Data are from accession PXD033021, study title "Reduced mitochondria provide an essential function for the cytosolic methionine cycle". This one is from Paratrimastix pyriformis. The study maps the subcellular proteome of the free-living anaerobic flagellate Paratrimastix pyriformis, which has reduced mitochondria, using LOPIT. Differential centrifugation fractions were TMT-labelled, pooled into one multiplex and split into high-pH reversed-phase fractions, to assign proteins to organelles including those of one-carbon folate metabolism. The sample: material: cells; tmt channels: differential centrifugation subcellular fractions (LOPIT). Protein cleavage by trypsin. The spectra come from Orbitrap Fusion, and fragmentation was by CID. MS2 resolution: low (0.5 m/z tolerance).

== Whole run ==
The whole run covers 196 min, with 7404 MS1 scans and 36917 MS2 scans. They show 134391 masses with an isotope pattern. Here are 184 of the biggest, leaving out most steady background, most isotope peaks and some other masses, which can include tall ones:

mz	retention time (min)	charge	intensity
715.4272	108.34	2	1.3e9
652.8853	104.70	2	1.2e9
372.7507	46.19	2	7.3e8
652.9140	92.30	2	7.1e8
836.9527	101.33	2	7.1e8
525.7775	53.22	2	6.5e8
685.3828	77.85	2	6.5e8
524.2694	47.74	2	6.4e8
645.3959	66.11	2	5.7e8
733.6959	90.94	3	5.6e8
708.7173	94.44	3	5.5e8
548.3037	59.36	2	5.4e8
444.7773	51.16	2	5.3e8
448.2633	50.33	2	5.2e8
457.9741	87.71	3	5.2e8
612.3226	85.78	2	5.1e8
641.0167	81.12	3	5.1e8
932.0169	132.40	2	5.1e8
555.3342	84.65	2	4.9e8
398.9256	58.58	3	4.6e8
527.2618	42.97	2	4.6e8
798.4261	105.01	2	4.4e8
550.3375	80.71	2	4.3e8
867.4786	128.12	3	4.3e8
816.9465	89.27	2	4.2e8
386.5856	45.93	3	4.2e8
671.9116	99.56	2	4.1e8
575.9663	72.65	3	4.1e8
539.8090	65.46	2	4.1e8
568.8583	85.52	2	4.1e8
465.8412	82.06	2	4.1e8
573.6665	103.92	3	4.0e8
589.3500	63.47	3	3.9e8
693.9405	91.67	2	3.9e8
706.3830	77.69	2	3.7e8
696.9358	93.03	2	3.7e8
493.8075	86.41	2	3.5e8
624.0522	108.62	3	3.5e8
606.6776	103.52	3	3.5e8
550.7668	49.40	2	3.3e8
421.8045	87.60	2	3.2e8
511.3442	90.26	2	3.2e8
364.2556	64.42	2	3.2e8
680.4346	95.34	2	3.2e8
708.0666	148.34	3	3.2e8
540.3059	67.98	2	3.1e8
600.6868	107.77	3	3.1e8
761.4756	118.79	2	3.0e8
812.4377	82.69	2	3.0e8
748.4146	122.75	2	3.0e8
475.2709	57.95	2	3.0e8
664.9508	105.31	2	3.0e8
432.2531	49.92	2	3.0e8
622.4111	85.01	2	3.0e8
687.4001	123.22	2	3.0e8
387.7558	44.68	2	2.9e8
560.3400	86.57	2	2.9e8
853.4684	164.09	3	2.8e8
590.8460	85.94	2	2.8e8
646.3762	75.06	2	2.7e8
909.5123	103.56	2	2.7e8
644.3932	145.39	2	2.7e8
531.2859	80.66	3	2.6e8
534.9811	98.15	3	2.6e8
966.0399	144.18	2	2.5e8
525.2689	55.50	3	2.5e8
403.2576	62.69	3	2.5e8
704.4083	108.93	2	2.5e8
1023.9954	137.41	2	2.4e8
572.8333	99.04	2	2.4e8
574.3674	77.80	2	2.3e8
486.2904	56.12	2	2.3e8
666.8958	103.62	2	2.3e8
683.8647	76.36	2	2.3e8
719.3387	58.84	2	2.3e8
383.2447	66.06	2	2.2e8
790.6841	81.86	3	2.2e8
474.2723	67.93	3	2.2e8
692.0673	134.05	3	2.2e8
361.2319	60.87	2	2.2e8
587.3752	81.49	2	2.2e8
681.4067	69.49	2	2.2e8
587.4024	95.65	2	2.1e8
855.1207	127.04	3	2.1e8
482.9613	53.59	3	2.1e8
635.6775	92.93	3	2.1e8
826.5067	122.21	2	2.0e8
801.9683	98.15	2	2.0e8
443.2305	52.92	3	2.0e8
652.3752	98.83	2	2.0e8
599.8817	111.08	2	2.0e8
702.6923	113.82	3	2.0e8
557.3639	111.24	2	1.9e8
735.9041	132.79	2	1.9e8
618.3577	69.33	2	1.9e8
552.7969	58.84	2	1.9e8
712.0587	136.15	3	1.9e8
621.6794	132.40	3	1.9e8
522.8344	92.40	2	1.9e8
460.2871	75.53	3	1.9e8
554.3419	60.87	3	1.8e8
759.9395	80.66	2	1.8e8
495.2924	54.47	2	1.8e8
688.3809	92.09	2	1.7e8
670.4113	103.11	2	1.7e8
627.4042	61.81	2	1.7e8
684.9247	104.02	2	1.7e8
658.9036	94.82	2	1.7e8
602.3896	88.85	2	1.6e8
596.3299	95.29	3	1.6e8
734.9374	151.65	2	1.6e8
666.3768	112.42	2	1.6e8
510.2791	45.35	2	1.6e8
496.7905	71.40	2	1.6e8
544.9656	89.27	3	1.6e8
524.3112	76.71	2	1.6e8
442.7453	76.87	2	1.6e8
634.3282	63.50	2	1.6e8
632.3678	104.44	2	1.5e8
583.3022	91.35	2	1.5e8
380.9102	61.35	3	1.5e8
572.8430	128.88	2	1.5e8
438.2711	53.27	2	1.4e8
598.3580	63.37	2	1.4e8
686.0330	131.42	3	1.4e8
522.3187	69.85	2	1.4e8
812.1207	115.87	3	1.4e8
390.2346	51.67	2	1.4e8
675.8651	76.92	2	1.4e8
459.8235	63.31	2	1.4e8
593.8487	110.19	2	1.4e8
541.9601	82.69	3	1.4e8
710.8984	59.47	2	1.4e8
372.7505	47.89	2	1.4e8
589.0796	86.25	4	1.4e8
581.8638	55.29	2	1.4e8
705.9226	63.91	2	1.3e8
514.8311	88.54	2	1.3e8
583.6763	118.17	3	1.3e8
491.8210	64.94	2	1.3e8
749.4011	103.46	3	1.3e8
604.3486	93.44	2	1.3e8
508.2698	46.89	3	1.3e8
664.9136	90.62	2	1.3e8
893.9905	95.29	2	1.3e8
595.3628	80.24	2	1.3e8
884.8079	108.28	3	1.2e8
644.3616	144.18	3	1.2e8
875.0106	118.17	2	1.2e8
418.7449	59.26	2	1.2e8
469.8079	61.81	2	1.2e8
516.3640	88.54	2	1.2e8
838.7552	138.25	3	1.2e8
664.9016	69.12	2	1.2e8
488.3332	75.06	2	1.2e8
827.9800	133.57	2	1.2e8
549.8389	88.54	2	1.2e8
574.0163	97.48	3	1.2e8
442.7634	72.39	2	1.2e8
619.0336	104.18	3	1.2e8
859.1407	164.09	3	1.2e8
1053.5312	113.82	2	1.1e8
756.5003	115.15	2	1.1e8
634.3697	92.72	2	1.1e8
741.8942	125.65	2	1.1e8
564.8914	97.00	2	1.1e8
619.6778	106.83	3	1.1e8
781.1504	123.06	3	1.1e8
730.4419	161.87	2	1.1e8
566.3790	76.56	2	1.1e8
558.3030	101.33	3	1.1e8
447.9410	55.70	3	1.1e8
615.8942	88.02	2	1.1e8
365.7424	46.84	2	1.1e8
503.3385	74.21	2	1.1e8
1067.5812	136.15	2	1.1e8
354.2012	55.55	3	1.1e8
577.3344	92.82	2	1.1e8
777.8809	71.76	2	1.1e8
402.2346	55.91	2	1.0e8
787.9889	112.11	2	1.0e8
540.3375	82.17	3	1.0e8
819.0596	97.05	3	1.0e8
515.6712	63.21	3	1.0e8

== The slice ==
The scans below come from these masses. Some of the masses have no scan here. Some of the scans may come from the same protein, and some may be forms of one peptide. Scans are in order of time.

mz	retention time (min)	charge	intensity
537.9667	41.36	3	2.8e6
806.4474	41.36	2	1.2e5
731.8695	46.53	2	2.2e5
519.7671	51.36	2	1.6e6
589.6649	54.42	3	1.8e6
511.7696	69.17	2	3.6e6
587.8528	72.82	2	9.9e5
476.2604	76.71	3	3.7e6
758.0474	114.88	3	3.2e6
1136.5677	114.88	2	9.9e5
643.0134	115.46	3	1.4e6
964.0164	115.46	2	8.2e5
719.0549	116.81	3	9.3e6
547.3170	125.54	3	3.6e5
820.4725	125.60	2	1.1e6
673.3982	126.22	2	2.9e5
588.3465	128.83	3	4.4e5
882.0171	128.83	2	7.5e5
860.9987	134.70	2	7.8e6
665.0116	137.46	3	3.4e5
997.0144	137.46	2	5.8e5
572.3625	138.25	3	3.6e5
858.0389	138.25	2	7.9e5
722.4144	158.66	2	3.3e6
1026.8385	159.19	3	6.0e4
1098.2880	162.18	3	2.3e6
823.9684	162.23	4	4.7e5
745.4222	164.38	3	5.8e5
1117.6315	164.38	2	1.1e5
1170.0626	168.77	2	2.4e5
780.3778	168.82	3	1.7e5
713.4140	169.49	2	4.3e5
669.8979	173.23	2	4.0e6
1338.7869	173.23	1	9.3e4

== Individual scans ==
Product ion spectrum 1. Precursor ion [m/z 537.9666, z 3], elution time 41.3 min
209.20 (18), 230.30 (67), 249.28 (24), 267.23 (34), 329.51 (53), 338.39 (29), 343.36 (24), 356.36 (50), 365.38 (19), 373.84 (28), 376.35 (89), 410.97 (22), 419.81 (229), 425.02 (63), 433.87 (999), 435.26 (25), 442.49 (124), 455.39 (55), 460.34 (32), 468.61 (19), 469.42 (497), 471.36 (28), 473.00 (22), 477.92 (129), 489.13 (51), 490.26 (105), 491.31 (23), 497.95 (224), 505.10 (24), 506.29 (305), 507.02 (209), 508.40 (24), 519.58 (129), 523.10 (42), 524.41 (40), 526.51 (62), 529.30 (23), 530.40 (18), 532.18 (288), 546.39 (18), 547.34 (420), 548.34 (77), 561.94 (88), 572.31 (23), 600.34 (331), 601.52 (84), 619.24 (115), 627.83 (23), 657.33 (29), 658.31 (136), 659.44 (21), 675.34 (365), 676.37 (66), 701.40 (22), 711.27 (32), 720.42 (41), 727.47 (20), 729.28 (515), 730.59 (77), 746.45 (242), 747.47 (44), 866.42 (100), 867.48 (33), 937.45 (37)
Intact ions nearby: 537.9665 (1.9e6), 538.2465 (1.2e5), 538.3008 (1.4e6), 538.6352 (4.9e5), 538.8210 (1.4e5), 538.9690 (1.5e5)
Top candidate: (+229.16)-LQEEHAQGNK(+229.16), probability 99%
Protein: T-complex protein 1 subunit zeta 2 (PAPYR_10494, A0ABQ8U8P9)
Annotated peaks: b(1) = 343.36; y(5)^2 = 373.84; y(1) = 376.35; b(5)^2 = 433.87; y(6)^2 = 442.49; b(6)^2 = 469.42; b(2) = 471.36; y(2) = 490.26; y(2) iso1 = 491.31; y(7)-H2O^2 = 497.95; y(7)^2 = 507.02; y(3)-H2O = 529.30; p-H2O^3 = 532.18; y(3) = 547.34; y(3) iso1 = 548.34; b(8)^2 = 561.94; a(3) = 572.31; b(3) = 600.34; b(3) iso1 = 601.52; b(9)^2 = 619.24; y(4)-H2O = 657.33; y(4)-NH3 = 658.31; y(4)-NH3 iso1 = 659.44; y(4) = 675.34; y(4) iso1 = 676.37; a(4) = 701.40; b(4) = 729.28; y(5) = 746.45; y(5) iso1 = 747.47; b(5) = 866.42; b(5) iso1 = 867.48; b(6) = 937.45

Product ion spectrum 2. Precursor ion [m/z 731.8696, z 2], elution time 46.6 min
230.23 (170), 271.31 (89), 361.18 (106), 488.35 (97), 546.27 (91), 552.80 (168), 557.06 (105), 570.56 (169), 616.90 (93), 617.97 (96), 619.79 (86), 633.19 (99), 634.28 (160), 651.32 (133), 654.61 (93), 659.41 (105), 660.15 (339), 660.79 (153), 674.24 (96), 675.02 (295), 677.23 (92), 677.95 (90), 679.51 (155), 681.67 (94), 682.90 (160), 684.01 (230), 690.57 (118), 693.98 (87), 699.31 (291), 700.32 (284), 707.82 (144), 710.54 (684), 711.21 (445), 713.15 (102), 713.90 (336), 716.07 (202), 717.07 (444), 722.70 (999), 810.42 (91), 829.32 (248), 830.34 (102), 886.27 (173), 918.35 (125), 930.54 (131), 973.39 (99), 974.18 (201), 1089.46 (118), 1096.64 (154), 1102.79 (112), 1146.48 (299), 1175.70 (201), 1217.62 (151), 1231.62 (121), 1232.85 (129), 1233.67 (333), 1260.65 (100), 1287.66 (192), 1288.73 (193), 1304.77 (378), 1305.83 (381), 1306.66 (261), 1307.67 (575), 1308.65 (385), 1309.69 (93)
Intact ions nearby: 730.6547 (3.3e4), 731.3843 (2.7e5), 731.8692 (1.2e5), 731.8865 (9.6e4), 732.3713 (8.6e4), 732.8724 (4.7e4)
Top candidate: (+229.16)-HC(+57.02)AIVYEEGR, probability 75%; else none of these, probability 25%
Protein: FHA domain-containing protein (PAPYR_3376, A0ABQ8UMF7), if the peptide is right
Annotated peaks: y(3) = 361.18; b(4) = 711.21; p-H2O^2 = 722.70; b(5) = 810.42; b(6) = 973.39; y(9) = 1096.64; b(8) = 1231.62; b(9) = 1288.73

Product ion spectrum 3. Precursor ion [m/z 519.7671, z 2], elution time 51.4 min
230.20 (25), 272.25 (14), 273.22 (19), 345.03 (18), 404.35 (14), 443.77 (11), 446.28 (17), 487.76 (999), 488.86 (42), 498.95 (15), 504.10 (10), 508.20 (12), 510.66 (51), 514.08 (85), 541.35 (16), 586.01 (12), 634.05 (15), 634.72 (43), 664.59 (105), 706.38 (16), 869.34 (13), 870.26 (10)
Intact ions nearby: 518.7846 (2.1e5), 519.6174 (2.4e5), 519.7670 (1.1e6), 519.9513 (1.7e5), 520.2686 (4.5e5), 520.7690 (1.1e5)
Top candidate: (+229.16)-EGM(+15.99)MGLR, probability 30%; else (+229.16)-EGMM(+15.99)GLR, probability 30%; else none of these, probability 40%
These differ only in where the modification sits.
Protein: T-complex protein 1 subunit zeta 2 (PAPYR_10494, A0ABQ8U8P9), if the peptide is right
Annotated peaks for the leading candidate: p-H2O^2 = 510.66

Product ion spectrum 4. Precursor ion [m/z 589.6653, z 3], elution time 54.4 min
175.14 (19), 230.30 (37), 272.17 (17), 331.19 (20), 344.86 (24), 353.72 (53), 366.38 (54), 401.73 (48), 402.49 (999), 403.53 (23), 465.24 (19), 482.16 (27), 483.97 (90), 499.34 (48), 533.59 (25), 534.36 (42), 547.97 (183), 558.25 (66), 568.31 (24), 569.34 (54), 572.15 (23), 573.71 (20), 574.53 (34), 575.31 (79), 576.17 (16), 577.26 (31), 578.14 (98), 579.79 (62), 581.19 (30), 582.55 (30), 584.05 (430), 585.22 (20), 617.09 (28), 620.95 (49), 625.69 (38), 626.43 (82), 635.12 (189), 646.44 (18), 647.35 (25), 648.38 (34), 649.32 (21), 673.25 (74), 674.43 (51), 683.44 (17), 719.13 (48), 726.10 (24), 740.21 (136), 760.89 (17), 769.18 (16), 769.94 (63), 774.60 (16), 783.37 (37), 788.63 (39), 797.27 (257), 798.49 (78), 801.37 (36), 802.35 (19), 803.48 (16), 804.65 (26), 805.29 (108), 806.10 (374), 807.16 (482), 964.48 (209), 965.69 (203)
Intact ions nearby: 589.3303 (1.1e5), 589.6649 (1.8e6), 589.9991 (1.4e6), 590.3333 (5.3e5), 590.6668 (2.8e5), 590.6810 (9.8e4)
Top candidate: (+229.16)-TK(+229.16)DYQSSPLNR, probability 90%; else (+229.16)-TK(+229.16)DYTNSPLNR, probability 10%
More than one peptide fits the precursor and some of the fragments.
Protein: Polypyrimidine tract-binding protein 3 (PAPYR_3350, A0ABQ8USK8)
Annotated peaks for the leading candidate: b(1) = 331.19; b(3)^2 or y(3) = 402.49; b(4)^2 = 483.97; y(4) = 499.34; b(5)^2 = 547.97; p-H2O^3 = 584.05; b(7)^2 = 635.12; y(6) = 673.25; y(10)^2 = 719.13; b(9)^2 = 740.21; b(10)^2 = 797.27; y(7) = 801.37; y(7) iso1 = 802.35; y(8) = 964.48

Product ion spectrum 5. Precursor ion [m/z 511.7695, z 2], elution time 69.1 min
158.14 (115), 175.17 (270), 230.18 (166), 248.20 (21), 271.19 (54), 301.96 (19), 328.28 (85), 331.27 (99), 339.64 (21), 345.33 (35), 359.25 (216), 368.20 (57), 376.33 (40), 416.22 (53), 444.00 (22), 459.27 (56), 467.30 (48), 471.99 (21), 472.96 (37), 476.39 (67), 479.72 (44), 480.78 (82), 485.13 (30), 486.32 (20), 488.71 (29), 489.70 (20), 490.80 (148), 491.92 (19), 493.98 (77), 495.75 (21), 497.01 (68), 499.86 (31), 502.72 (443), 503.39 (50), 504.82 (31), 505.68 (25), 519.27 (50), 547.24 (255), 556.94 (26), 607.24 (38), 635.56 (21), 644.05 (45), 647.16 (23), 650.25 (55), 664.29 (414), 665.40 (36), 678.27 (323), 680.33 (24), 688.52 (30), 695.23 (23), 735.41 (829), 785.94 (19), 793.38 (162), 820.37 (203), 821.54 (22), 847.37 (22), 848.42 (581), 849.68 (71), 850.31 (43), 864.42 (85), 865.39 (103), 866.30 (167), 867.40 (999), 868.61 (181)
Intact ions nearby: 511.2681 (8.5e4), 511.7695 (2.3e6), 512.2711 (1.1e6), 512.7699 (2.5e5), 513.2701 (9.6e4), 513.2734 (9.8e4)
Top candidate: (+229.16)-EGMMGLR, probability 99%
Protein: T-complex protein 1 subunit zeta 2 (PAPYR_10494, A0ABQ8U8P9)
Annotated peaks: y(1)-NH3 = 158.14; y(1) = 175.17; y(2)-NH3 = 271.19; y(3)-NH3 = 328.28; a(1) = 331.27; y(3) = 345.33; b(1) = 359.25; b(2) = 416.22; y(4)-NH3 = 459.27; y(4) = 476.39; p-H2O^2 = 502.72; a(3) = 519.27; b(3) = 547.24; y(5) = 607.24; y(6) = 664.29; y(6) iso1 = 665.40; b(4) = 678.27; b(5) = 735.41; b(6) = 848.42

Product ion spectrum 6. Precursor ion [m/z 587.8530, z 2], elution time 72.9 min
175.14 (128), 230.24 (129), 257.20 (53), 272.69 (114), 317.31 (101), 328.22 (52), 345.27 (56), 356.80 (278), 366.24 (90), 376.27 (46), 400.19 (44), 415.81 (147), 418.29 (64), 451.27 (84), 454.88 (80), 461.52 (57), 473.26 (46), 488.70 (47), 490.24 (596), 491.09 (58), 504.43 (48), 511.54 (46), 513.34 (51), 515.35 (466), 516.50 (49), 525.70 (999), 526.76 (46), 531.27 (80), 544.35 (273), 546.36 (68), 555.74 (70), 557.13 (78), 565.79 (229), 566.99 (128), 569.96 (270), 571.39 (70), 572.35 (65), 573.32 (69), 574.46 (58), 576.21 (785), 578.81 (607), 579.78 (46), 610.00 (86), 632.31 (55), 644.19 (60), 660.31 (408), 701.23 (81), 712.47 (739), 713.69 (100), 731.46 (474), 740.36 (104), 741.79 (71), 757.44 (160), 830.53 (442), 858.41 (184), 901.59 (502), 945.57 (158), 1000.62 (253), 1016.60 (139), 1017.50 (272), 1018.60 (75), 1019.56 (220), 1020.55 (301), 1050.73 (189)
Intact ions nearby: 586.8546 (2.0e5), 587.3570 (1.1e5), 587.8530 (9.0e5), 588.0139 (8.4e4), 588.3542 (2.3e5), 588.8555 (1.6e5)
Top candidate: (+229.16)-STLEAVAVR, probability 99%
Protein: FHA domain-containing protein (PAPYR_3376, A0ABQ8UMF7)
Annotated peaks: y(1) = 175.14; y(2)-NH3 = 257.20; b(1) = 317.31; y(3)-NH3 = 328.22; y(3) = 345.27; b(2)-H2O = 400.19; b(2) = 418.29; b(3)-H2O = 513.34; y(5) = 515.35; y(5) iso1 = 516.50; b(3) = 531.27; p-H2O^2 = 578.81; a(4) = 632.31; b(4) = 660.31; b(5) = 731.46; y(7)-NH3 = 740.36; y(7) = 757.44; b(6) = 830.53; y(8) = 858.41; b(7) = 901.59; b(8) = 1000.62

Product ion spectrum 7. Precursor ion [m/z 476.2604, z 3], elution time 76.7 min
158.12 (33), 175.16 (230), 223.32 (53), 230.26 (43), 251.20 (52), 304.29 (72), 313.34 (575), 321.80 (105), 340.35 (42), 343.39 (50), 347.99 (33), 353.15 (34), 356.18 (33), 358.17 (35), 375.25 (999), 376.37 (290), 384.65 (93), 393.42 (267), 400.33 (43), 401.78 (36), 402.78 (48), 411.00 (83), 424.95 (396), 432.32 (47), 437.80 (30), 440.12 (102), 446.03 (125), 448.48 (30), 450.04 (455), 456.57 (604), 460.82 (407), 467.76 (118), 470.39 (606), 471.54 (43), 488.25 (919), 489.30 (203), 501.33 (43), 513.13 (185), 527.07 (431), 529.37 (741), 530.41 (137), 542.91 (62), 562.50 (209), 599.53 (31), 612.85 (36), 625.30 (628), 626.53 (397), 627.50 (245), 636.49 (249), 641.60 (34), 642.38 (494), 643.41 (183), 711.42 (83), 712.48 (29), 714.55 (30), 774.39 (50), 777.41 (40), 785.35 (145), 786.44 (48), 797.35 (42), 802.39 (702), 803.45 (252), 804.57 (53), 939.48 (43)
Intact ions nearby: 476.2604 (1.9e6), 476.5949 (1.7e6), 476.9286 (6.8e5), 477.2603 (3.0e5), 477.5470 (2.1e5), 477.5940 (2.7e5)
Top candidate: (+229.16)-IGELC(+57.02)HIAER, probability 99%
Protein: T-complex protein 1 subunit zeta 2 (PAPYR_10494, A0ABQ8U8P9)
Annotated peaks: y(1)-NH3 = 158.12; y(1) = 175.16; y(5)^2 = 313.34; b(4)^2 = 321.80; y(3)-NH3 = 358.17; y(3) = 375.25; y(3) iso1 = 376.37; y(6)-NH3^2 or y(6)-H2O^2 = 384.65; y(6)^2 = 393.42; b(2) = 400.33; b(5)^2 = 401.78; y(7)^2 = 450.04; y(4) = 488.25; y(4) iso1 = 489.30; a(3) = 501.33; b(7)^2 = 527.07; b(3) = 529.37; b(3) iso1 = 530.41; y(9)^2 = 542.91; b(8)^2 = 562.50; y(5) = 625.30; b(4) = 642.38; b(4) iso1 = 643.41; y(6) = 785.35; y(6) iso1 = 786.44; b(5) = 802.39; b(5) iso1 = 803.45; b(6) = 939.48

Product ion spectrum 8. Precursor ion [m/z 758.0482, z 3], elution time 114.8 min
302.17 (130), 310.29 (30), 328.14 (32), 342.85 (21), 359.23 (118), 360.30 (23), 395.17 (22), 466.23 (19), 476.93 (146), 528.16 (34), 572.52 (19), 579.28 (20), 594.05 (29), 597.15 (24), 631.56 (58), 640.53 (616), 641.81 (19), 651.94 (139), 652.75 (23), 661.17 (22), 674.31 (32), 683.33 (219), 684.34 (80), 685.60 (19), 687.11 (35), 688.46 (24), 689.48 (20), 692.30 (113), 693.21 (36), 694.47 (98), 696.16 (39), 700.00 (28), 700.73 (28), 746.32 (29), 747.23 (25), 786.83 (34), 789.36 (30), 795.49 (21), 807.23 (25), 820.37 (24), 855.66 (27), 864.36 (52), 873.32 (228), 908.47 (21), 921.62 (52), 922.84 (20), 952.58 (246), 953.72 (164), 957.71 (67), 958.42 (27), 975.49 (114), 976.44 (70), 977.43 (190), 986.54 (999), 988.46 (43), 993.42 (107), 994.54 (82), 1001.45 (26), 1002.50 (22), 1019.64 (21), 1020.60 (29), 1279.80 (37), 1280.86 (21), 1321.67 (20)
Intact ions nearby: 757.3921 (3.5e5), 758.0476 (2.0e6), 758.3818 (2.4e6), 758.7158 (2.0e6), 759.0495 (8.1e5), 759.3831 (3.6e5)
Top candidate: (+42.01)-MQPEPAPTVPTEPTAPQVPSR, probability 90%
Protein: Polypyrimidine tract-binding protein 3 (PAPYR_3350, A0ABQ8USK8)
Annotated peaks: b(2) = 302.17; y(3) = 359.23; y(3) iso1 = 360.30; y(9)^2 = 476.93; b(4) = 528.16; y(12)^2 = 640.53; b(12)-H2O^2 = 651.94; y(6) = 683.33; y(6) iso1 = 684.34; b(15)^2 = 795.49; y(8) = 855.66; y(17)^2 = 873.32; y(9) = 952.58; y(9) iso1 = 953.72; b(18)^2 = 957.71; b(9)-H2O = 975.49; y(19)-H2O^2 or y(19)-NH3^2 = 977.43; b(9) = 993.42; b(9) iso1 = 994.54; y(12) = 1279.80; y(12) iso1 = 1280.86

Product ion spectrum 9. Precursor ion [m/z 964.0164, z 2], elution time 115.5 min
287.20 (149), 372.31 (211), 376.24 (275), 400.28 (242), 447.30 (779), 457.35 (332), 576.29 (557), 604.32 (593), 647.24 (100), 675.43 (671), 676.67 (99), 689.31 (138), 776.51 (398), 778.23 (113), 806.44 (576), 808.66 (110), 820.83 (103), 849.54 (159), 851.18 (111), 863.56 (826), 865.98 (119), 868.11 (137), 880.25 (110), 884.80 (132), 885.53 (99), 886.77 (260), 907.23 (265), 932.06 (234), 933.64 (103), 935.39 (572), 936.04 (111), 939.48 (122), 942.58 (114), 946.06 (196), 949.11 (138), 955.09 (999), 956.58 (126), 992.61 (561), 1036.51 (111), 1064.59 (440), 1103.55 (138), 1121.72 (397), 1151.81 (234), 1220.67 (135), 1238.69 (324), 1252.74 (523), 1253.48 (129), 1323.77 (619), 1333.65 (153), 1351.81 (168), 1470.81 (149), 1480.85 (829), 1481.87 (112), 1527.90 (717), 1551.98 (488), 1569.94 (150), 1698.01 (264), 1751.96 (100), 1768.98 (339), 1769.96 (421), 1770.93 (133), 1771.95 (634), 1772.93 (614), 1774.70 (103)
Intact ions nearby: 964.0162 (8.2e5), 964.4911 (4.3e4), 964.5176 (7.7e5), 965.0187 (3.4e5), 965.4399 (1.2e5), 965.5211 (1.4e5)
Top candidate: (+229.16)-GIGFAMEESSLEAK(+229.16), probability 99%
Protein: FHA domain-containing protein (PAPYR_3376, A0ABQ8UMF7)
Annotated peaks: b(1) = 287.20; a(2) = 372.31; y(1) = 376.24; b(2) = 400.28; y(2) = 447.30; b(3) = 457.35; y(3) = 576.29; b(4) = 604.32; b(5) = 675.43; y(4) = 689.31; y(5) = 776.51; b(6) = 806.44; y(13)^2 = 820.83; y(6) = 863.56; b(7) = 935.39; p-H2O^2 = 955.09; y(7) = 992.61; b(8) = 1064.59; y(8)-H2O = 1103.55; y(8) = 1121.72; b(9) = 1151.81; b(10)-H2O = 1220.67; b(10) = 1238.69; y(9) = 1252.74; y(10) = 1323.77; b(11)-H2O = 1333.65; b(11) = 1351.81; y(11) = 1470.81; b(12) = 1480.85; b(12) iso1 = 1481.87; y(12) = 1527.90; b(13) = 1551.98

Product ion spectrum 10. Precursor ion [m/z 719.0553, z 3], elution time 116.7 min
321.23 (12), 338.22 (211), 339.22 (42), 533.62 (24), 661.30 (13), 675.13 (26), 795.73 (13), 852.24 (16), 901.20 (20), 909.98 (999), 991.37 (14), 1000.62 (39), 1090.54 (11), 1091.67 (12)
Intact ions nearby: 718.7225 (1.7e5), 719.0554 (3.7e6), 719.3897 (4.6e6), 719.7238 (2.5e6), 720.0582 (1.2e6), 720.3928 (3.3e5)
Top candidate: (+229.16)-ANVFFTRPGELAGLDYR, probability 99%
Protein: Arp2/3 complex 34 kDa subunit (PAPYR_7674, A0ABQ8UEU1)
Annotated peaks: y(2) = 338.22; b(7)^2 = 533.62; b(10)^2 = 675.13; b(15)^2 = 909.98; y(10) = 1090.54

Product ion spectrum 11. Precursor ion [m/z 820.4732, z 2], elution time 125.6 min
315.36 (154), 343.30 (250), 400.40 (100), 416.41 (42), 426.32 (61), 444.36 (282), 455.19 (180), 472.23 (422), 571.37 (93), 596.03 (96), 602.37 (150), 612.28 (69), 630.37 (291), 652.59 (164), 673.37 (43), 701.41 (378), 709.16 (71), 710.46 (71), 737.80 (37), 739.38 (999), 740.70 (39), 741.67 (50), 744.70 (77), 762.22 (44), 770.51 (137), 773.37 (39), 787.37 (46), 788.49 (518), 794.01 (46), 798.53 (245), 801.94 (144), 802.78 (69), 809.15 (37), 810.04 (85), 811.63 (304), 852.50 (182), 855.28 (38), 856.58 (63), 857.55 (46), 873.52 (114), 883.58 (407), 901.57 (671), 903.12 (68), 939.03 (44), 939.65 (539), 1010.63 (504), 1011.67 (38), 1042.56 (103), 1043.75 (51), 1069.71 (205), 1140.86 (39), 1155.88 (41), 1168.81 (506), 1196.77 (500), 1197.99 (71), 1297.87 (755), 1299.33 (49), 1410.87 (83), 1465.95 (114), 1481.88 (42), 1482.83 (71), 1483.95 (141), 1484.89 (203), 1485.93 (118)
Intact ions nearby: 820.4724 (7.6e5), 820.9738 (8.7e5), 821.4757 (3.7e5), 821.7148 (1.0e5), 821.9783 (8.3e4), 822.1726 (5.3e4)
Top candidate: (+229.16)-LTWASLPAVPAER, probability 99%
Protein: Arp2/3 complex 34 kDa subunit (PAPYR_7674, A0ABQ8UEU1)
Annotated peaks: a(1) = 315.36; b(1) = 343.30; a(2) = 416.41; b(2)-H2O = 426.32; b(2) = 444.36; y(4)-NH3 = 455.19; y(4) = 472.23; y(5) = 571.37; a(3) = 602.37; b(3)-H2O = 612.28; b(3) = 630.37; a(4) = 673.37; b(4) = 701.41; y(7) = 739.38; b(5)-H2O = 770.51; b(5) = 788.49; p-H2O^2 = 811.63; y(8) = 852.50; a(6) = 873.52; b(6)-H2O = 883.58; b(6) = 901.57; y(9) = 939.65; y(10) = 1010.63; y(10) iso1 = 1011.67; b(8) = 1069.71; a(9) = 1140.86; b(9) = 1168.81; y(11) = 1196.77; y(12) = 1297.87; b(12) = 1465.95

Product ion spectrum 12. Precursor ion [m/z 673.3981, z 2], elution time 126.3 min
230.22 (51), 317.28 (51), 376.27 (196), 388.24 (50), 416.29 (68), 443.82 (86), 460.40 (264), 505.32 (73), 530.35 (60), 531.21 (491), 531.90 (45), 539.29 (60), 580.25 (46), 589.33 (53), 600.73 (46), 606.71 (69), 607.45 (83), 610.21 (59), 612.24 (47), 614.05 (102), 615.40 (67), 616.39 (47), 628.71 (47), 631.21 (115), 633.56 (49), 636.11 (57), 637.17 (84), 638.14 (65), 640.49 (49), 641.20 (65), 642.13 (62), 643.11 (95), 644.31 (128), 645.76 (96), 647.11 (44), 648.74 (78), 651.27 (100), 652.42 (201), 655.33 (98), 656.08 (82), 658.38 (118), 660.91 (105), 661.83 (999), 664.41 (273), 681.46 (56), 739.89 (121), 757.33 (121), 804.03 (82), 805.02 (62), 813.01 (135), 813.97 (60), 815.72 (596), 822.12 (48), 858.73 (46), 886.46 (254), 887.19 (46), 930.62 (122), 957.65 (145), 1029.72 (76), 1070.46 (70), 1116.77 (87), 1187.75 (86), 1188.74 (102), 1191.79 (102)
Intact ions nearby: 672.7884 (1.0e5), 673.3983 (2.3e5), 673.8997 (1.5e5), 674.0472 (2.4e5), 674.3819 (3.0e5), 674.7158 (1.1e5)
Top candidate: (+229.16)-SVDIIEALTR, probability 99%
Protein: Uncharacterized protein (PAPYR_10568, A0ABQ8U9W2)
Annotated peaks: b(1) = 317.28; a(2) = 388.24; b(2) = 416.29; y(4) = 460.40; b(3) = 531.21; y(5) = 589.33; b(4) = 644.31; p-H2O^2 = 664.41; b(5) = 757.33; y(7) = 815.72; b(6) = 886.46; y(8) = 930.62; b(7) = 957.65; y(9) = 1029.72; b(8) = 1070.46

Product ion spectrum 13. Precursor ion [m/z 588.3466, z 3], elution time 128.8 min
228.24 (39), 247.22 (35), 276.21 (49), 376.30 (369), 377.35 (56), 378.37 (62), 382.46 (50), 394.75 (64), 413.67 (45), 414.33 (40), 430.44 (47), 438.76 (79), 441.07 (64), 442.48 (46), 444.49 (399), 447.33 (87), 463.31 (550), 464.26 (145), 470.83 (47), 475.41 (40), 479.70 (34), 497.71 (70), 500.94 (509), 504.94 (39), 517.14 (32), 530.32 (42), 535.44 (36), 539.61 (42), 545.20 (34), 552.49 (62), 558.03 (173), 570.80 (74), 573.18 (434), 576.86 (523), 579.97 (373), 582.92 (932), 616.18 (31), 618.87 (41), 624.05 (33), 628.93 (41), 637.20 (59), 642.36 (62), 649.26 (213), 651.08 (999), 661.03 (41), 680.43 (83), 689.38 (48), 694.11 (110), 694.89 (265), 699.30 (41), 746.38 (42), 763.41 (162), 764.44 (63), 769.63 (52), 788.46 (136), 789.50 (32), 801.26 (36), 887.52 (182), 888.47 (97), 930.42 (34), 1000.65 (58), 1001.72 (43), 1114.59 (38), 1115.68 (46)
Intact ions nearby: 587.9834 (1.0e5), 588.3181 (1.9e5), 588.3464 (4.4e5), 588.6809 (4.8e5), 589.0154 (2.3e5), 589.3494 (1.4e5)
Top candidate: (+229.16)-GPTGFVVINWSK(+229.16), probability 99%
Protein: FHA domain-containing protein (PAPYR_3376, A0ABQ8UMF7)
Annotated peaks: y(1) = 376.30; y(1) iso1 = 377.35; b(6)^2 = 394.75; y(5)^2 = 438.76; b(7)^2 = 444.49; y(2) = 463.31; y(2) iso1 = 464.26; b(8)^2 = 500.94; b(9)^2 = 558.03; y(3) = 649.26; b(10)^2 = 651.08; b(5) = 689.38; b(11)^2 = 694.11; y(4)-NH3 = 746.38; y(4) = 763.41; y(4) iso1 = 764.44; b(6) = 788.46; b(6) iso1 = 789.50; b(7) = 887.52; b(7) iso1 = 888.47; b(8) = 1000.65; b(8) iso1 = 1001.72; b(9) = 1114.59

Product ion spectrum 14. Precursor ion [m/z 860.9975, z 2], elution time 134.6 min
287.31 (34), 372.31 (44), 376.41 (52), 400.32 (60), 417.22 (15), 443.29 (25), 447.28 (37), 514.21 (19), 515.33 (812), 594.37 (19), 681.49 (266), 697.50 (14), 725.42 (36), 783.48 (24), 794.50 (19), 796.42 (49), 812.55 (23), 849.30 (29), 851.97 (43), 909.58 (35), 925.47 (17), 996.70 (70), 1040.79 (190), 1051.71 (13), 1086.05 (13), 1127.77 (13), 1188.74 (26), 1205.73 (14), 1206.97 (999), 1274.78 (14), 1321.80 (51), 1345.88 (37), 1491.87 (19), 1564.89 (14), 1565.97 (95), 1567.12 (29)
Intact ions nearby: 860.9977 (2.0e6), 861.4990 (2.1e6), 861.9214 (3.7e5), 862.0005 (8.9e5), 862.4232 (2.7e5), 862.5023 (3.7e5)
Top candidate: (+229.16)-GIDPLSLDSFAK(+229.16), probability 99%
Protein: T-complex protein 1 subunit zeta 2 (PAPYR_10494, A0ABQ8U8P9)
Annotated peaks: b(1) = 287.31; a(2) = 372.31; y(1) = 376.41; b(2) = 400.32; y(2) = 447.28; b(3) = 515.33; y(4) = 681.49; b(5) = 725.42; b(6)-H2O = 794.50; y(5) = 796.42; b(6) = 812.55; p-H2O^2 = 851.97; y(6) = 909.58; y(7) = 996.70; b(8) = 1040.79; b(9) = 1127.77; y(9)-H2O = 1188.74; y(9) = 1206.97; b(10) = 1274.78; y(10) = 1321.80; b(11) = 1345.88

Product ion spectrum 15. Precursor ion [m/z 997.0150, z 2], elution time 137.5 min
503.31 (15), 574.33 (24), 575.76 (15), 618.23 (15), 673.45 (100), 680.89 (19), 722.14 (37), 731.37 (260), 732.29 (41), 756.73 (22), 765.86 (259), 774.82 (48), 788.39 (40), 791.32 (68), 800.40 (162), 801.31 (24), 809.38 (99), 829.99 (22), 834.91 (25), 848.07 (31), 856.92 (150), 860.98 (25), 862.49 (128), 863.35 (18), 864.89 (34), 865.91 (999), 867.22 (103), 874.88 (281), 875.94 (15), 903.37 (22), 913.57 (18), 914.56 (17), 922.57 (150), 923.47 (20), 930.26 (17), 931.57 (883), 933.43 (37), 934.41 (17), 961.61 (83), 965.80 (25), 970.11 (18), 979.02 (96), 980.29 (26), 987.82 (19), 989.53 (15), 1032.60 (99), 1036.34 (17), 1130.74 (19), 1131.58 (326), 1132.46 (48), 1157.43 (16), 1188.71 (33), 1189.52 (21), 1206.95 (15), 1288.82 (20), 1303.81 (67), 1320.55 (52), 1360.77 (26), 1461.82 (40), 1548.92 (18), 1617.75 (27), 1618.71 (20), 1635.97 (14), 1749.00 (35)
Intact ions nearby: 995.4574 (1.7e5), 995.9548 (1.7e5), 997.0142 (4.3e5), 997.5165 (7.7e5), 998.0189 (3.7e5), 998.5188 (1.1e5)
Top candidate: (+229.16)-TATAVDDEVGDGTSSIIL, probability 99%
Protein: T-complex protein 1 subunit zeta 2 (PAPYR_10494, A0ABQ8U8P9)
Annotated peaks: b(4) = 574.33; b(5) = 673.45; b(6) = 788.39; y(9) = 862.49; y(9) iso1 = 863.35; b(7) = 903.37; y(10) = 961.61; b(8) = 1032.60; b(9) = 1131.58; b(9) iso1 = 1132.46; b(10) = 1188.71; b(10) iso1 = 1189.52; b(11) = 1303.81; y(13) = 1320.55; b(12) = 1360.77; b(13) = 1461.82; b(15)-H2O = 1617.75; b(15)-H2O iso1 = 1618.71; b(16) = 1749.00

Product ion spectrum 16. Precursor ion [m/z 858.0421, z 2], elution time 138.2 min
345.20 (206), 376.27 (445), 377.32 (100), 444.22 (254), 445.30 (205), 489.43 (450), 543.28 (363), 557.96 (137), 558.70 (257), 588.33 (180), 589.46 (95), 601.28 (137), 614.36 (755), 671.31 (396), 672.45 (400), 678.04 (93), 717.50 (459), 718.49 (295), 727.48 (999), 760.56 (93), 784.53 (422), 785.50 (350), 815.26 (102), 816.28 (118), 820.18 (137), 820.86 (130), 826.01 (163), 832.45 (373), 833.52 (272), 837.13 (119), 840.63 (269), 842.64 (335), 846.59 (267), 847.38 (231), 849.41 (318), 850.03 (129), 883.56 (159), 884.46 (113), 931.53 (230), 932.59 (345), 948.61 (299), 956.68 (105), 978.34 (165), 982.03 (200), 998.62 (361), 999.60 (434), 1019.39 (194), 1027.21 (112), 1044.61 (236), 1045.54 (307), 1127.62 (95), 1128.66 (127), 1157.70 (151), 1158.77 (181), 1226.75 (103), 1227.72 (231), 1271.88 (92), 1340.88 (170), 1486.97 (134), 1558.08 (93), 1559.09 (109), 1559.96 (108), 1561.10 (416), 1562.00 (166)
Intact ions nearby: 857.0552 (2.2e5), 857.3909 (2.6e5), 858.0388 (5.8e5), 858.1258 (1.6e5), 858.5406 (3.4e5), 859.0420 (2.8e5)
Top candidate: (+229.16)-SQLLLVDEVLK(+229.16), probability 99%
Protein: T-complex protein 1 subunit zeta 2 (PAPYR_10494, A0ABQ8U8P9)
Annotated peaks: y(1) = 376.27; y(1) iso1 = 377.32; b(2) = 445.30; y(2) = 489.43; y(3) = 588.33; b(4) = 671.31; y(4) = 717.50; b(5) = 784.53; y(5) = 832.45; p-H2O^2 = 849.41; b(6) = 883.56; b(6) iso1 = 884.46; y(6) = 931.53; b(7) = 998.62; y(7) = 1044.61; b(8) = 1127.62; y(8) = 1157.70; b(9) = 1226.75

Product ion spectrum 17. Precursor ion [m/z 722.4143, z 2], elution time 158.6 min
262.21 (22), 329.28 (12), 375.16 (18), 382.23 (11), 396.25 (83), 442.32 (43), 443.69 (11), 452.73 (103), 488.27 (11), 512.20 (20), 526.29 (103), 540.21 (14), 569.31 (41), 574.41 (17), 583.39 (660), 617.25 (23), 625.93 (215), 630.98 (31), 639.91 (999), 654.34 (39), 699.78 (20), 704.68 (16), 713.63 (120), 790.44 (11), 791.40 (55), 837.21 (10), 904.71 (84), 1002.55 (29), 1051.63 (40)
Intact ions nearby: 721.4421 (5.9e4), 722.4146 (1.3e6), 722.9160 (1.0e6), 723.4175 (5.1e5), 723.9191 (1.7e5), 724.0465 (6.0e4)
Top candidate: (+229.16)-VIPDHLFNIF, probability 99%
Protein: Polypyrimidine tract-binding protein 3 (PAPYR_3350, A0ABQ8USK8)
Annotated peaks: y(2)-NH3 = 262.21; b(1) = 329.28; b(2) = 442.32; b(7)^2 = 526.29; b(8)^2 = 583.39; b(9)-H2O^2 = 630.98; b(9)^2 = 639.91; b(4) = 654.34; p-H2O^2 = 713.63; b(5) = 791.40; b(6) = 904.71; y(8) = 1002.55; b(7) = 1051.63

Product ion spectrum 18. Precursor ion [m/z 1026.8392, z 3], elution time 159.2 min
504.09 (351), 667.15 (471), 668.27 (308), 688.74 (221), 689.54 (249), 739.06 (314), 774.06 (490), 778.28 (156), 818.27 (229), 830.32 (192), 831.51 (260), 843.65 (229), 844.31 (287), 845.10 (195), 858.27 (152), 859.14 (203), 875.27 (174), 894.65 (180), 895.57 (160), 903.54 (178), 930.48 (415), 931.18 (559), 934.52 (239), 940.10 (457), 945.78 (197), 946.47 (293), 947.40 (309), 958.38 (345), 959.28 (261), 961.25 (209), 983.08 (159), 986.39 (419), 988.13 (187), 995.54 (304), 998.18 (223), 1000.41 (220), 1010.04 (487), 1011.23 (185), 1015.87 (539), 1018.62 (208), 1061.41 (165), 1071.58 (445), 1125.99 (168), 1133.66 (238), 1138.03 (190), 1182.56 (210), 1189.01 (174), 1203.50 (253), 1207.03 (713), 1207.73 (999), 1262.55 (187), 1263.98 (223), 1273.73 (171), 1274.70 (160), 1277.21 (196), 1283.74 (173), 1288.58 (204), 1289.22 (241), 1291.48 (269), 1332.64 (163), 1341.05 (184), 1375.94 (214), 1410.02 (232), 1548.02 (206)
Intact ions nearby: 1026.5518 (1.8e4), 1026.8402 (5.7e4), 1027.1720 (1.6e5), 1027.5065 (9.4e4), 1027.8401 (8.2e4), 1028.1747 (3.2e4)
Top candidate: (+229.16)-NQC(+57.02)LLQFQDVASATAMLQYYSQGGR, probability 90%
Protein: Polypyrimidine tract-binding protein 3 (PAPYR_3350, A0ABQ8USK8)
Annotated peaks: y(5) = 504.09; y(6) = 667.15; y(7) or a(5) = 830.32; b(5) = 858.27; b(14)^2 = 903.54; y(8) = 958.38; y(8) iso1 = 959.28; b(6) = 986.39; b(16)-H2O^2 = 995.54; b(17)^2 = 1061.41; y(9) = 1071.58; b(19)^2 = 1207.03

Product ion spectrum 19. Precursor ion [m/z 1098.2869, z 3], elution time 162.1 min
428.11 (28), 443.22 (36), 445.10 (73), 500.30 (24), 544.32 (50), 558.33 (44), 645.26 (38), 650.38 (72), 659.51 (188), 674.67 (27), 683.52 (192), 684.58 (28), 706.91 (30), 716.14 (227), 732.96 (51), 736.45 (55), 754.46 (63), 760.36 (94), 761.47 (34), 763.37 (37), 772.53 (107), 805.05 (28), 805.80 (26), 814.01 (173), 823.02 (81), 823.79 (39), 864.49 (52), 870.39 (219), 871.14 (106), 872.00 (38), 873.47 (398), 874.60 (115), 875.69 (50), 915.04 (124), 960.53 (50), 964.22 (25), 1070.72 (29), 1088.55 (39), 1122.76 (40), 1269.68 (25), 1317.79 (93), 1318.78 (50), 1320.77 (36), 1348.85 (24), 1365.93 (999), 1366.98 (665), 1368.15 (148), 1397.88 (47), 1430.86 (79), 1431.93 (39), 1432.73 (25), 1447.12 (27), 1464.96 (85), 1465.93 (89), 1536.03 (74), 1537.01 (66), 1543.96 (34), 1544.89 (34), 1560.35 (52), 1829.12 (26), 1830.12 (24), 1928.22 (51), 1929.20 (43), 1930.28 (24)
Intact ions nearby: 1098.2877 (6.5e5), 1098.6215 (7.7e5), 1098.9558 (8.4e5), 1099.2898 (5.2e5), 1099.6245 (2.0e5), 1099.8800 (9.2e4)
Top candidate: (+229.16)-NVTTDISQNDILTLAVPFGTVQHVVLLR, probability 99%
Protein: Polypyrimidine tract-binding protein 3 (PAPYR_3350, A0ABQ8USK8)
Annotated peaks: y(4) = 500.30; y(18)^3 or b(10)^2 = 659.51; y(12)^2 = 683.52; b(11)^2 = 716.14; y(13)^2 = 732.96; b(5) = 760.36; b(5) iso1 = 761.47; b(12)^2 or y(21)-H2O^3 = 772.53; b(13)^2 = 823.02; y(7) = 864.49; b(14)-H2O^2 = 870.39; b(6) = 873.47; b(6) iso1 = 874.60; b(15)^2 = 915.04; b(7) = 960.53; b(8)-H2O = 1070.72; b(8) = 1088.55; b(10) = 1317.79; b(10) iso1 = 1318.78; y(12)-NH3 = 1348.85; y(12) = 1365.93; y(12) iso1 = 1366.98; b(11) = 1430.86; b(11) iso1 = 1431.93; y(13) = 1464.96; y(14) = 1536.03; y(14) iso1 = 1537.01; b(12) = 1543.96; b(12) iso1 = 1544.89; b(15) = 1829.12; b(15) iso1 = 1830.12; b(16) = 1928.22; b(16) iso1 = 1929.20

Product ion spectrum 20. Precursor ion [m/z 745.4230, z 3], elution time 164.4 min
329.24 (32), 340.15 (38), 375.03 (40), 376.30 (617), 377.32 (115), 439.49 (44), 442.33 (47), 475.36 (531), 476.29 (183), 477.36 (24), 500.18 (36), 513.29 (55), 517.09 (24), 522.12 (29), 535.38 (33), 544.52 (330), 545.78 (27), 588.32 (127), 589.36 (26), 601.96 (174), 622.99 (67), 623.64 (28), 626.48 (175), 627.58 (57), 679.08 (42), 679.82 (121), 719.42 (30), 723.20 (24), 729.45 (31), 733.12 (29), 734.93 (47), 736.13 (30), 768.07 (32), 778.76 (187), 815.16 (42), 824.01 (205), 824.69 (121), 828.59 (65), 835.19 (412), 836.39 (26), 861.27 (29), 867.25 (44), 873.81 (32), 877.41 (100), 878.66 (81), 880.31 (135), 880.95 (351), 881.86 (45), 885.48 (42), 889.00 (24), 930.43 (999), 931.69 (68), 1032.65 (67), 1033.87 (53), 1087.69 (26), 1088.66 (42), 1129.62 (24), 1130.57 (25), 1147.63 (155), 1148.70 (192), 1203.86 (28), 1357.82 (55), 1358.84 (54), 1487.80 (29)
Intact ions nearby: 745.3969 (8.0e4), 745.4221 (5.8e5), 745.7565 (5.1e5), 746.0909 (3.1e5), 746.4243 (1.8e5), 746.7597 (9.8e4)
Top candidate: (+229.16)-VLAIN(+0.98)SGFDPIEC(+57.02)LVK(+229.16), probability 95%
Protein: T-complex protein 1 subunit zeta 2 (PAPYR_10494, A0ABQ8U8P9)
Annotated peaks: b(1) = 329.24; y(1) = 376.30; y(1) iso1 = 377.32; b(2) = 442.33; y(2) = 475.36; y(2) iso1 = 476.29; b(3) = 513.29; y(7)^2 = 544.52; y(3) = 588.32; y(3) iso1 = 589.36; y(8)^2 = 601.96; b(10)^2 = 622.99; b(4) = 626.48; b(4) iso1 = 627.58; b(11)^2 = 679.82; b(12)-H2O^2 = 734.93; b(13)^2 = 824.01; b(6) = 828.59; y(5) = 877.41; b(14)^2 = 880.95; b(7) = 885.48; b(15)^2 = 930.43; b(8) = 1032.65; y(7) = 1087.69; b(9)-H2O = 1129.62; b(9)-NH3 = 1130.57; b(9) = 1147.63; b(11) = 1357.82; b(11) iso1 = 1358.84

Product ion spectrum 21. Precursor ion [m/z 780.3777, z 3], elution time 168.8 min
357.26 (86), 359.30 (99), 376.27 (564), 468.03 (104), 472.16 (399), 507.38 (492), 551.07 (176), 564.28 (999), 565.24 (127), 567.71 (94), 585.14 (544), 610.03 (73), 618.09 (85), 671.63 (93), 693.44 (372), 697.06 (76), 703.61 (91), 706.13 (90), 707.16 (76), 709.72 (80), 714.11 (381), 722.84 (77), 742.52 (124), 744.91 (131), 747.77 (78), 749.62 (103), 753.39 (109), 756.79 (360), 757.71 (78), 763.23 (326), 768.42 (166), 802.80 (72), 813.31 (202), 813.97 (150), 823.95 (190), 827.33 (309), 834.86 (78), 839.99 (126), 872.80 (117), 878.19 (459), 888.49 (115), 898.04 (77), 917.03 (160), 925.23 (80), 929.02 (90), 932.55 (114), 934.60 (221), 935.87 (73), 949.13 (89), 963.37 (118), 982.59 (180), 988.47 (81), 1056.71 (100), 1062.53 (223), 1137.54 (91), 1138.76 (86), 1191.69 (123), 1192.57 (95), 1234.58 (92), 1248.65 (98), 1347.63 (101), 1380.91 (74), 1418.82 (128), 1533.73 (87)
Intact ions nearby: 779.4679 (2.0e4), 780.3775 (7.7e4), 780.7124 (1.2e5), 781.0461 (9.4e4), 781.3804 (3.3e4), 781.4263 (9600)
Top candidate: (+42.01)-ADQDIEIDYEIADLEGMK(+229.16), probability 99%
Protein: Uncharacterized protein (PAPYR_10568, A0ABQ8U9W2)
Annotated peaks: b(3) = 357.26; y(1)-NH3 = 359.30; y(1) = 376.27; b(4) = 472.16; y(2) = 507.38; y(3) = 564.28; y(3) iso1 = 565.24; b(5) = 585.14; y(9)^2 or b(10)^2 = 618.09; y(4) = 693.44; b(6)-NH3 = 697.06; b(12)^2 = 709.72; b(6) = 714.11; y(11)-H2O^2 = 747.77; y(11)^2 = 756.79; y(12)^2 = 813.31; b(14)^2 = 823.95; b(7) = 827.33; y(13)^2 = 878.19; b(15)^2 = 888.49; b(16)^2 = 917.03; y(14)^2 = 934.60; b(17)^2 = 982.59; y(9) or b(10) = 1234.58; b(11) = 1347.63; b(12) = 1418.82; b(13) = 1533.73

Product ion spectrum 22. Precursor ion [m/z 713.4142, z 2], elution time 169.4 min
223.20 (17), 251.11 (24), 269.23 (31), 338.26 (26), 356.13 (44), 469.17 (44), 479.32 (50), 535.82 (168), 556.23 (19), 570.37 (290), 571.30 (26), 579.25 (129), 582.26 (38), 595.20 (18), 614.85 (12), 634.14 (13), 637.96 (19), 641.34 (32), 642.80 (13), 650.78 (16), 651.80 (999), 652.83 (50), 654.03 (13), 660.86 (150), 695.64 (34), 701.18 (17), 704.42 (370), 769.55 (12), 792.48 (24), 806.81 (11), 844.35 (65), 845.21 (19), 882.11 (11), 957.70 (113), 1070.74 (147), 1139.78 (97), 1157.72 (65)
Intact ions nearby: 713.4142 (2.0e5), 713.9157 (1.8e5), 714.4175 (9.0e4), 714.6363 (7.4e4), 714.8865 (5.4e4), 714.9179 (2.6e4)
Top candidate: (+229.16)-LFGSPIILSYS, probability 99%
Protein: Polypyrimidine tract-binding protein 3 (PAPYR_3350, A0ABQ8USK8)
Annotated peaks: y(2)-H2O = 251.11; y(2) = 269.23; y(3)-H2O = 338.26; y(3) = 356.13; y(4) = 469.17; y(5) = 582.26; y(6) = 695.64; p-H2O^2 = 704.42; y(7) = 792.48; b(6) = 844.35; b(6) iso1 = 845.21; b(7) = 957.70; b(8) = 1070.74; b(9)-H2O = 1139.78; b(9) = 1157.72

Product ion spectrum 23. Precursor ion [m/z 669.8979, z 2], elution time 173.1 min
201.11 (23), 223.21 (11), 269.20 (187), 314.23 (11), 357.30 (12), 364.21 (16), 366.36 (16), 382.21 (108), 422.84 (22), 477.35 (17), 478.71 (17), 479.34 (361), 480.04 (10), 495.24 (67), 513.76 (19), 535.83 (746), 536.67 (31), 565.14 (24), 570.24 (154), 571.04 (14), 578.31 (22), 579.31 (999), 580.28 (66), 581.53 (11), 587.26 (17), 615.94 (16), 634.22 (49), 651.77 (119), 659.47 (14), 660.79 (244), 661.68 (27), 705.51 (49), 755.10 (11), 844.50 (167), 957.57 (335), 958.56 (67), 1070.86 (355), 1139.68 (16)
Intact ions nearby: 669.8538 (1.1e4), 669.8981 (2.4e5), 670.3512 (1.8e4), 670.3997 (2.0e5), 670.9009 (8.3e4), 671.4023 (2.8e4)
Relative to scan 22, the neutral mass is about 87.03 Da lighter. The peaks in common include scan 22's b(6), b(7) and b(8). Moved by the same mass: that scan's y(3) to 269.20 (y(2) here), y(4) to 382.21 (y(3) here), y(5) to 495.24 (y(4) here), y(7) to 705.51 (y(6) here).
Top candidate: (+229.16)-LFGSPIILSY, probability 90%
Protein: Polypyrimidine tract-binding protein 3 (PAPYR_3350, A0ABQ8USK8)
Annotated peaks: y(2) = 269.20; y(3) = 382.21; y(4) = 495.24; b(4) = 634.22; p-H2O^2 = 660.79; y(6) = 705.51; b(6) = 844.50; b(7) = 957.57; b(7) iso1 = 958.56; b(8) = 1070.86

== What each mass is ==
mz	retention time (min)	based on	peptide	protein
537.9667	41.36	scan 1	(+229.16)-LQEEHAQGNK(+229.16)	T-complex protein 1 subunit zeta 2 (A0ABQ8U8P9)
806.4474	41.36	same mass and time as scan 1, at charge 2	(+229.16)-LQEEHAQGNK(+229.16)	T-complex protein 1 subunit zeta 2 (A0ABQ8U8P9)
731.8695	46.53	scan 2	(+229.16)-HC(+57.02)AIVYEEGR (uncertain)	FHA domain-containing protein (A0ABQ8UMF7), if the peptide is right
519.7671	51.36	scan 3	(+229.16)-EGM(+15.99)MGLR (only a guess)	T-complex protein 1 subunit zeta 2 (A0ABQ8U8P9), if the peptide is right
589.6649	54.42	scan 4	(+229.16)-TK(+229.16)DYQSSPLNR	Polypyrimidine tract-binding protein 3 (A0ABQ8USK8)
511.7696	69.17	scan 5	(+229.16)-EGMMGLR	T-complex protein 1 subunit zeta 2 (A0ABQ8U8P9)
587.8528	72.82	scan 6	(+229.16)-STLEAVAVR	FHA domain-containing protein (A0ABQ8UMF7)
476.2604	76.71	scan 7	(+229.16)-IGELC(+57.02)HIAER	T-complex protein 1 subunit zeta 2 (A0ABQ8U8P9)
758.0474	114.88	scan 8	(+42.01)-MQPEPAPTVPTEPTAPQVPSR	Polypyrimidine tract-binding protein 3 (A0ABQ8USK8)
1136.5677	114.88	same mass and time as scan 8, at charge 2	(+42.01)-MQPEPAPTVPTEPTAPQVPSR	Polypyrimidine tract-binding protein 3 (A0ABQ8USK8)
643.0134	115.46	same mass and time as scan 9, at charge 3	(+229.16)-GIGFAMEESSLEAK(+229.16)	FHA domain-containing protein (A0ABQ8UMF7)
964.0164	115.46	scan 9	(+229.16)-GIGFAMEESSLEAK(+229.16)	FHA domain-containing protein (A0ABQ8UMF7)
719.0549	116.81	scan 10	(+229.16)-ANVFFTRPGELAGLDYR	Arp2/3 complex 34 kDa subunit (A0ABQ8UEU1)
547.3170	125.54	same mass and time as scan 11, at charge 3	(+229.16)-LTWASLPAVPAER	Arp2/3 complex 34 kDa subunit (A0ABQ8UEU1)
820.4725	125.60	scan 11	(+229.16)-LTWASLPAVPAER	Arp2/3 complex 34 kDa subunit (A0ABQ8UEU1)
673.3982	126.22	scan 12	(+229.16)-SVDIIEALTR	Uncharacterized protein (A0ABQ8U9W2)
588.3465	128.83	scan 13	(+229.16)-GPTGFVVINWSK(+229.16)	FHA domain-containing protein (A0ABQ8UMF7)
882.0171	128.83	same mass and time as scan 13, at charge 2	(+229.16)-GPTGFVVINWSK(+229.16)	FHA domain-containing protein (A0ABQ8UMF7)
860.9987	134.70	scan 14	(+229.16)-GIDPLSLDSFAK(+229.16)	T-complex protein 1 subunit zeta 2 (A0ABQ8U8P9)
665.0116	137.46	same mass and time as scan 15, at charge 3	(+229.16)-TATAVDDEVGDGTSSIIL	T-complex protein 1 subunit zeta 2 (A0ABQ8U8P9)
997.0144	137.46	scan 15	(+229.16)-TATAVDDEVGDGTSSIIL	T-complex protein 1 subunit zeta 2 (A0ABQ8U8P9)
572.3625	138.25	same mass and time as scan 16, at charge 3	(+229.16)-SQLLLVDEVLK(+229.16)	T-complex protein 1 subunit zeta 2 (A0ABQ8U8P9)
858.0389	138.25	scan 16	(+229.16)-SQLLLVDEVLK(+229.16)	T-complex protein 1 subunit zeta 2 (A0ABQ8U8P9)
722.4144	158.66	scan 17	(+229.16)-VIPDHLFNIF	Polypyrimidine tract-binding protein 3 (A0ABQ8USK8)
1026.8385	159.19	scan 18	(+229.16)-NQC(+57.02)LLQFQDVASATAMLQYYSQGGR	Polypyrimidine tract-binding protein 3 (A0ABQ8USK8)
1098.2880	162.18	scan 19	(+229.16)-NVTTDISQNDILTLAVPFGTVQHVVLLR	Polypyrimidine tract-binding protein 3 (A0ABQ8USK8)
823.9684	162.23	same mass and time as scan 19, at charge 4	(+229.16)-NVTTDISQNDILTLAVPFGTVQHVVLLR	Polypyrimidine tract-binding protein 3 (A0ABQ8USK8)
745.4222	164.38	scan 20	(+229.16)-VLAIN(+0.98)SGFDPIEC(+57.02)LVK(+229.16)	T-complex protein 1 subunit zeta 2 (A0ABQ8U8P9)
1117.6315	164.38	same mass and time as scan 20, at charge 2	(+229.16)-VLAIN(+0.98)SGFDPIEC(+57.02)LVK(+229.16)	T-complex protein 1 subunit zeta 2 (A0ABQ8U8P9)
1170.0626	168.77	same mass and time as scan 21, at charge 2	(+42.01)-ADQDIEIDYEIADLEGMK(+229.16)	Uncharacterized protein (A0ABQ8U9W2)
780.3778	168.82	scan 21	(+42.01)-ADQDIEIDYEIADLEGMK(+229.16)	Uncharacterized protein (A0ABQ8U9W2)
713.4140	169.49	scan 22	(+229.16)-LFGSPIILSYS	Polypyrimidine tract-binding protein 3 (A0ABQ8USK8)
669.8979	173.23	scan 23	(+229.16)-LFGSPIILSY	Polypyrimidine tract-binding protein 3 (A0ABQ8USK8)
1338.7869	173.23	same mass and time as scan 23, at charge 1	(+229.16)-LFGSPIILSY	Polypyrimidine tract-binding protein 3 (A0ABQ8USK8)

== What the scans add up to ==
- Scans 1, 5, 7, 14, 15, 16 and 20: 7 peptides of T-complex protein 1 subunit zeta 2 (PAPYR_10494, A0ABQ8U8P9). These scans cover residues 67-84, 86-95, 283-301, 437-462 and 499-509 of its 520 residues. Scan 3 may belong here too.
- Scans 4, 8, 17, 18, 19, 22 and 23: 7 peptides of Polypyrimidine tract-binding protein 3 (PAPYR_3350, A0ABQ8USK8). These scans cover residues 1-21, 27-54, 57-81, 255-264, 304-314 and 332-342 of its 1048 residues.
- Scans 6, 9 and 13: 3 peptides of FHA domain-containing protein (PAPYR_3376, A0ABQ8UMF7). These scans cover residues 201-209, 247-260 and 1098-1109 of its 1572 residues. Scan 2 may belong here too.
- Scans 10 and 11: 2 peptides of Arp2/3 complex 34 kDa subunit (PAPYR_7674, A0ABQ8UEU1). These scans cover residues 57-69 and 164-180 of its 267 residues.
- Scans 12 and 21: 2 peptides of Uncharacterized protein (PAPYR_10568, A0ABQ8U9W2). These scans cover residues 2-19 and 38-47 of its 807 residues.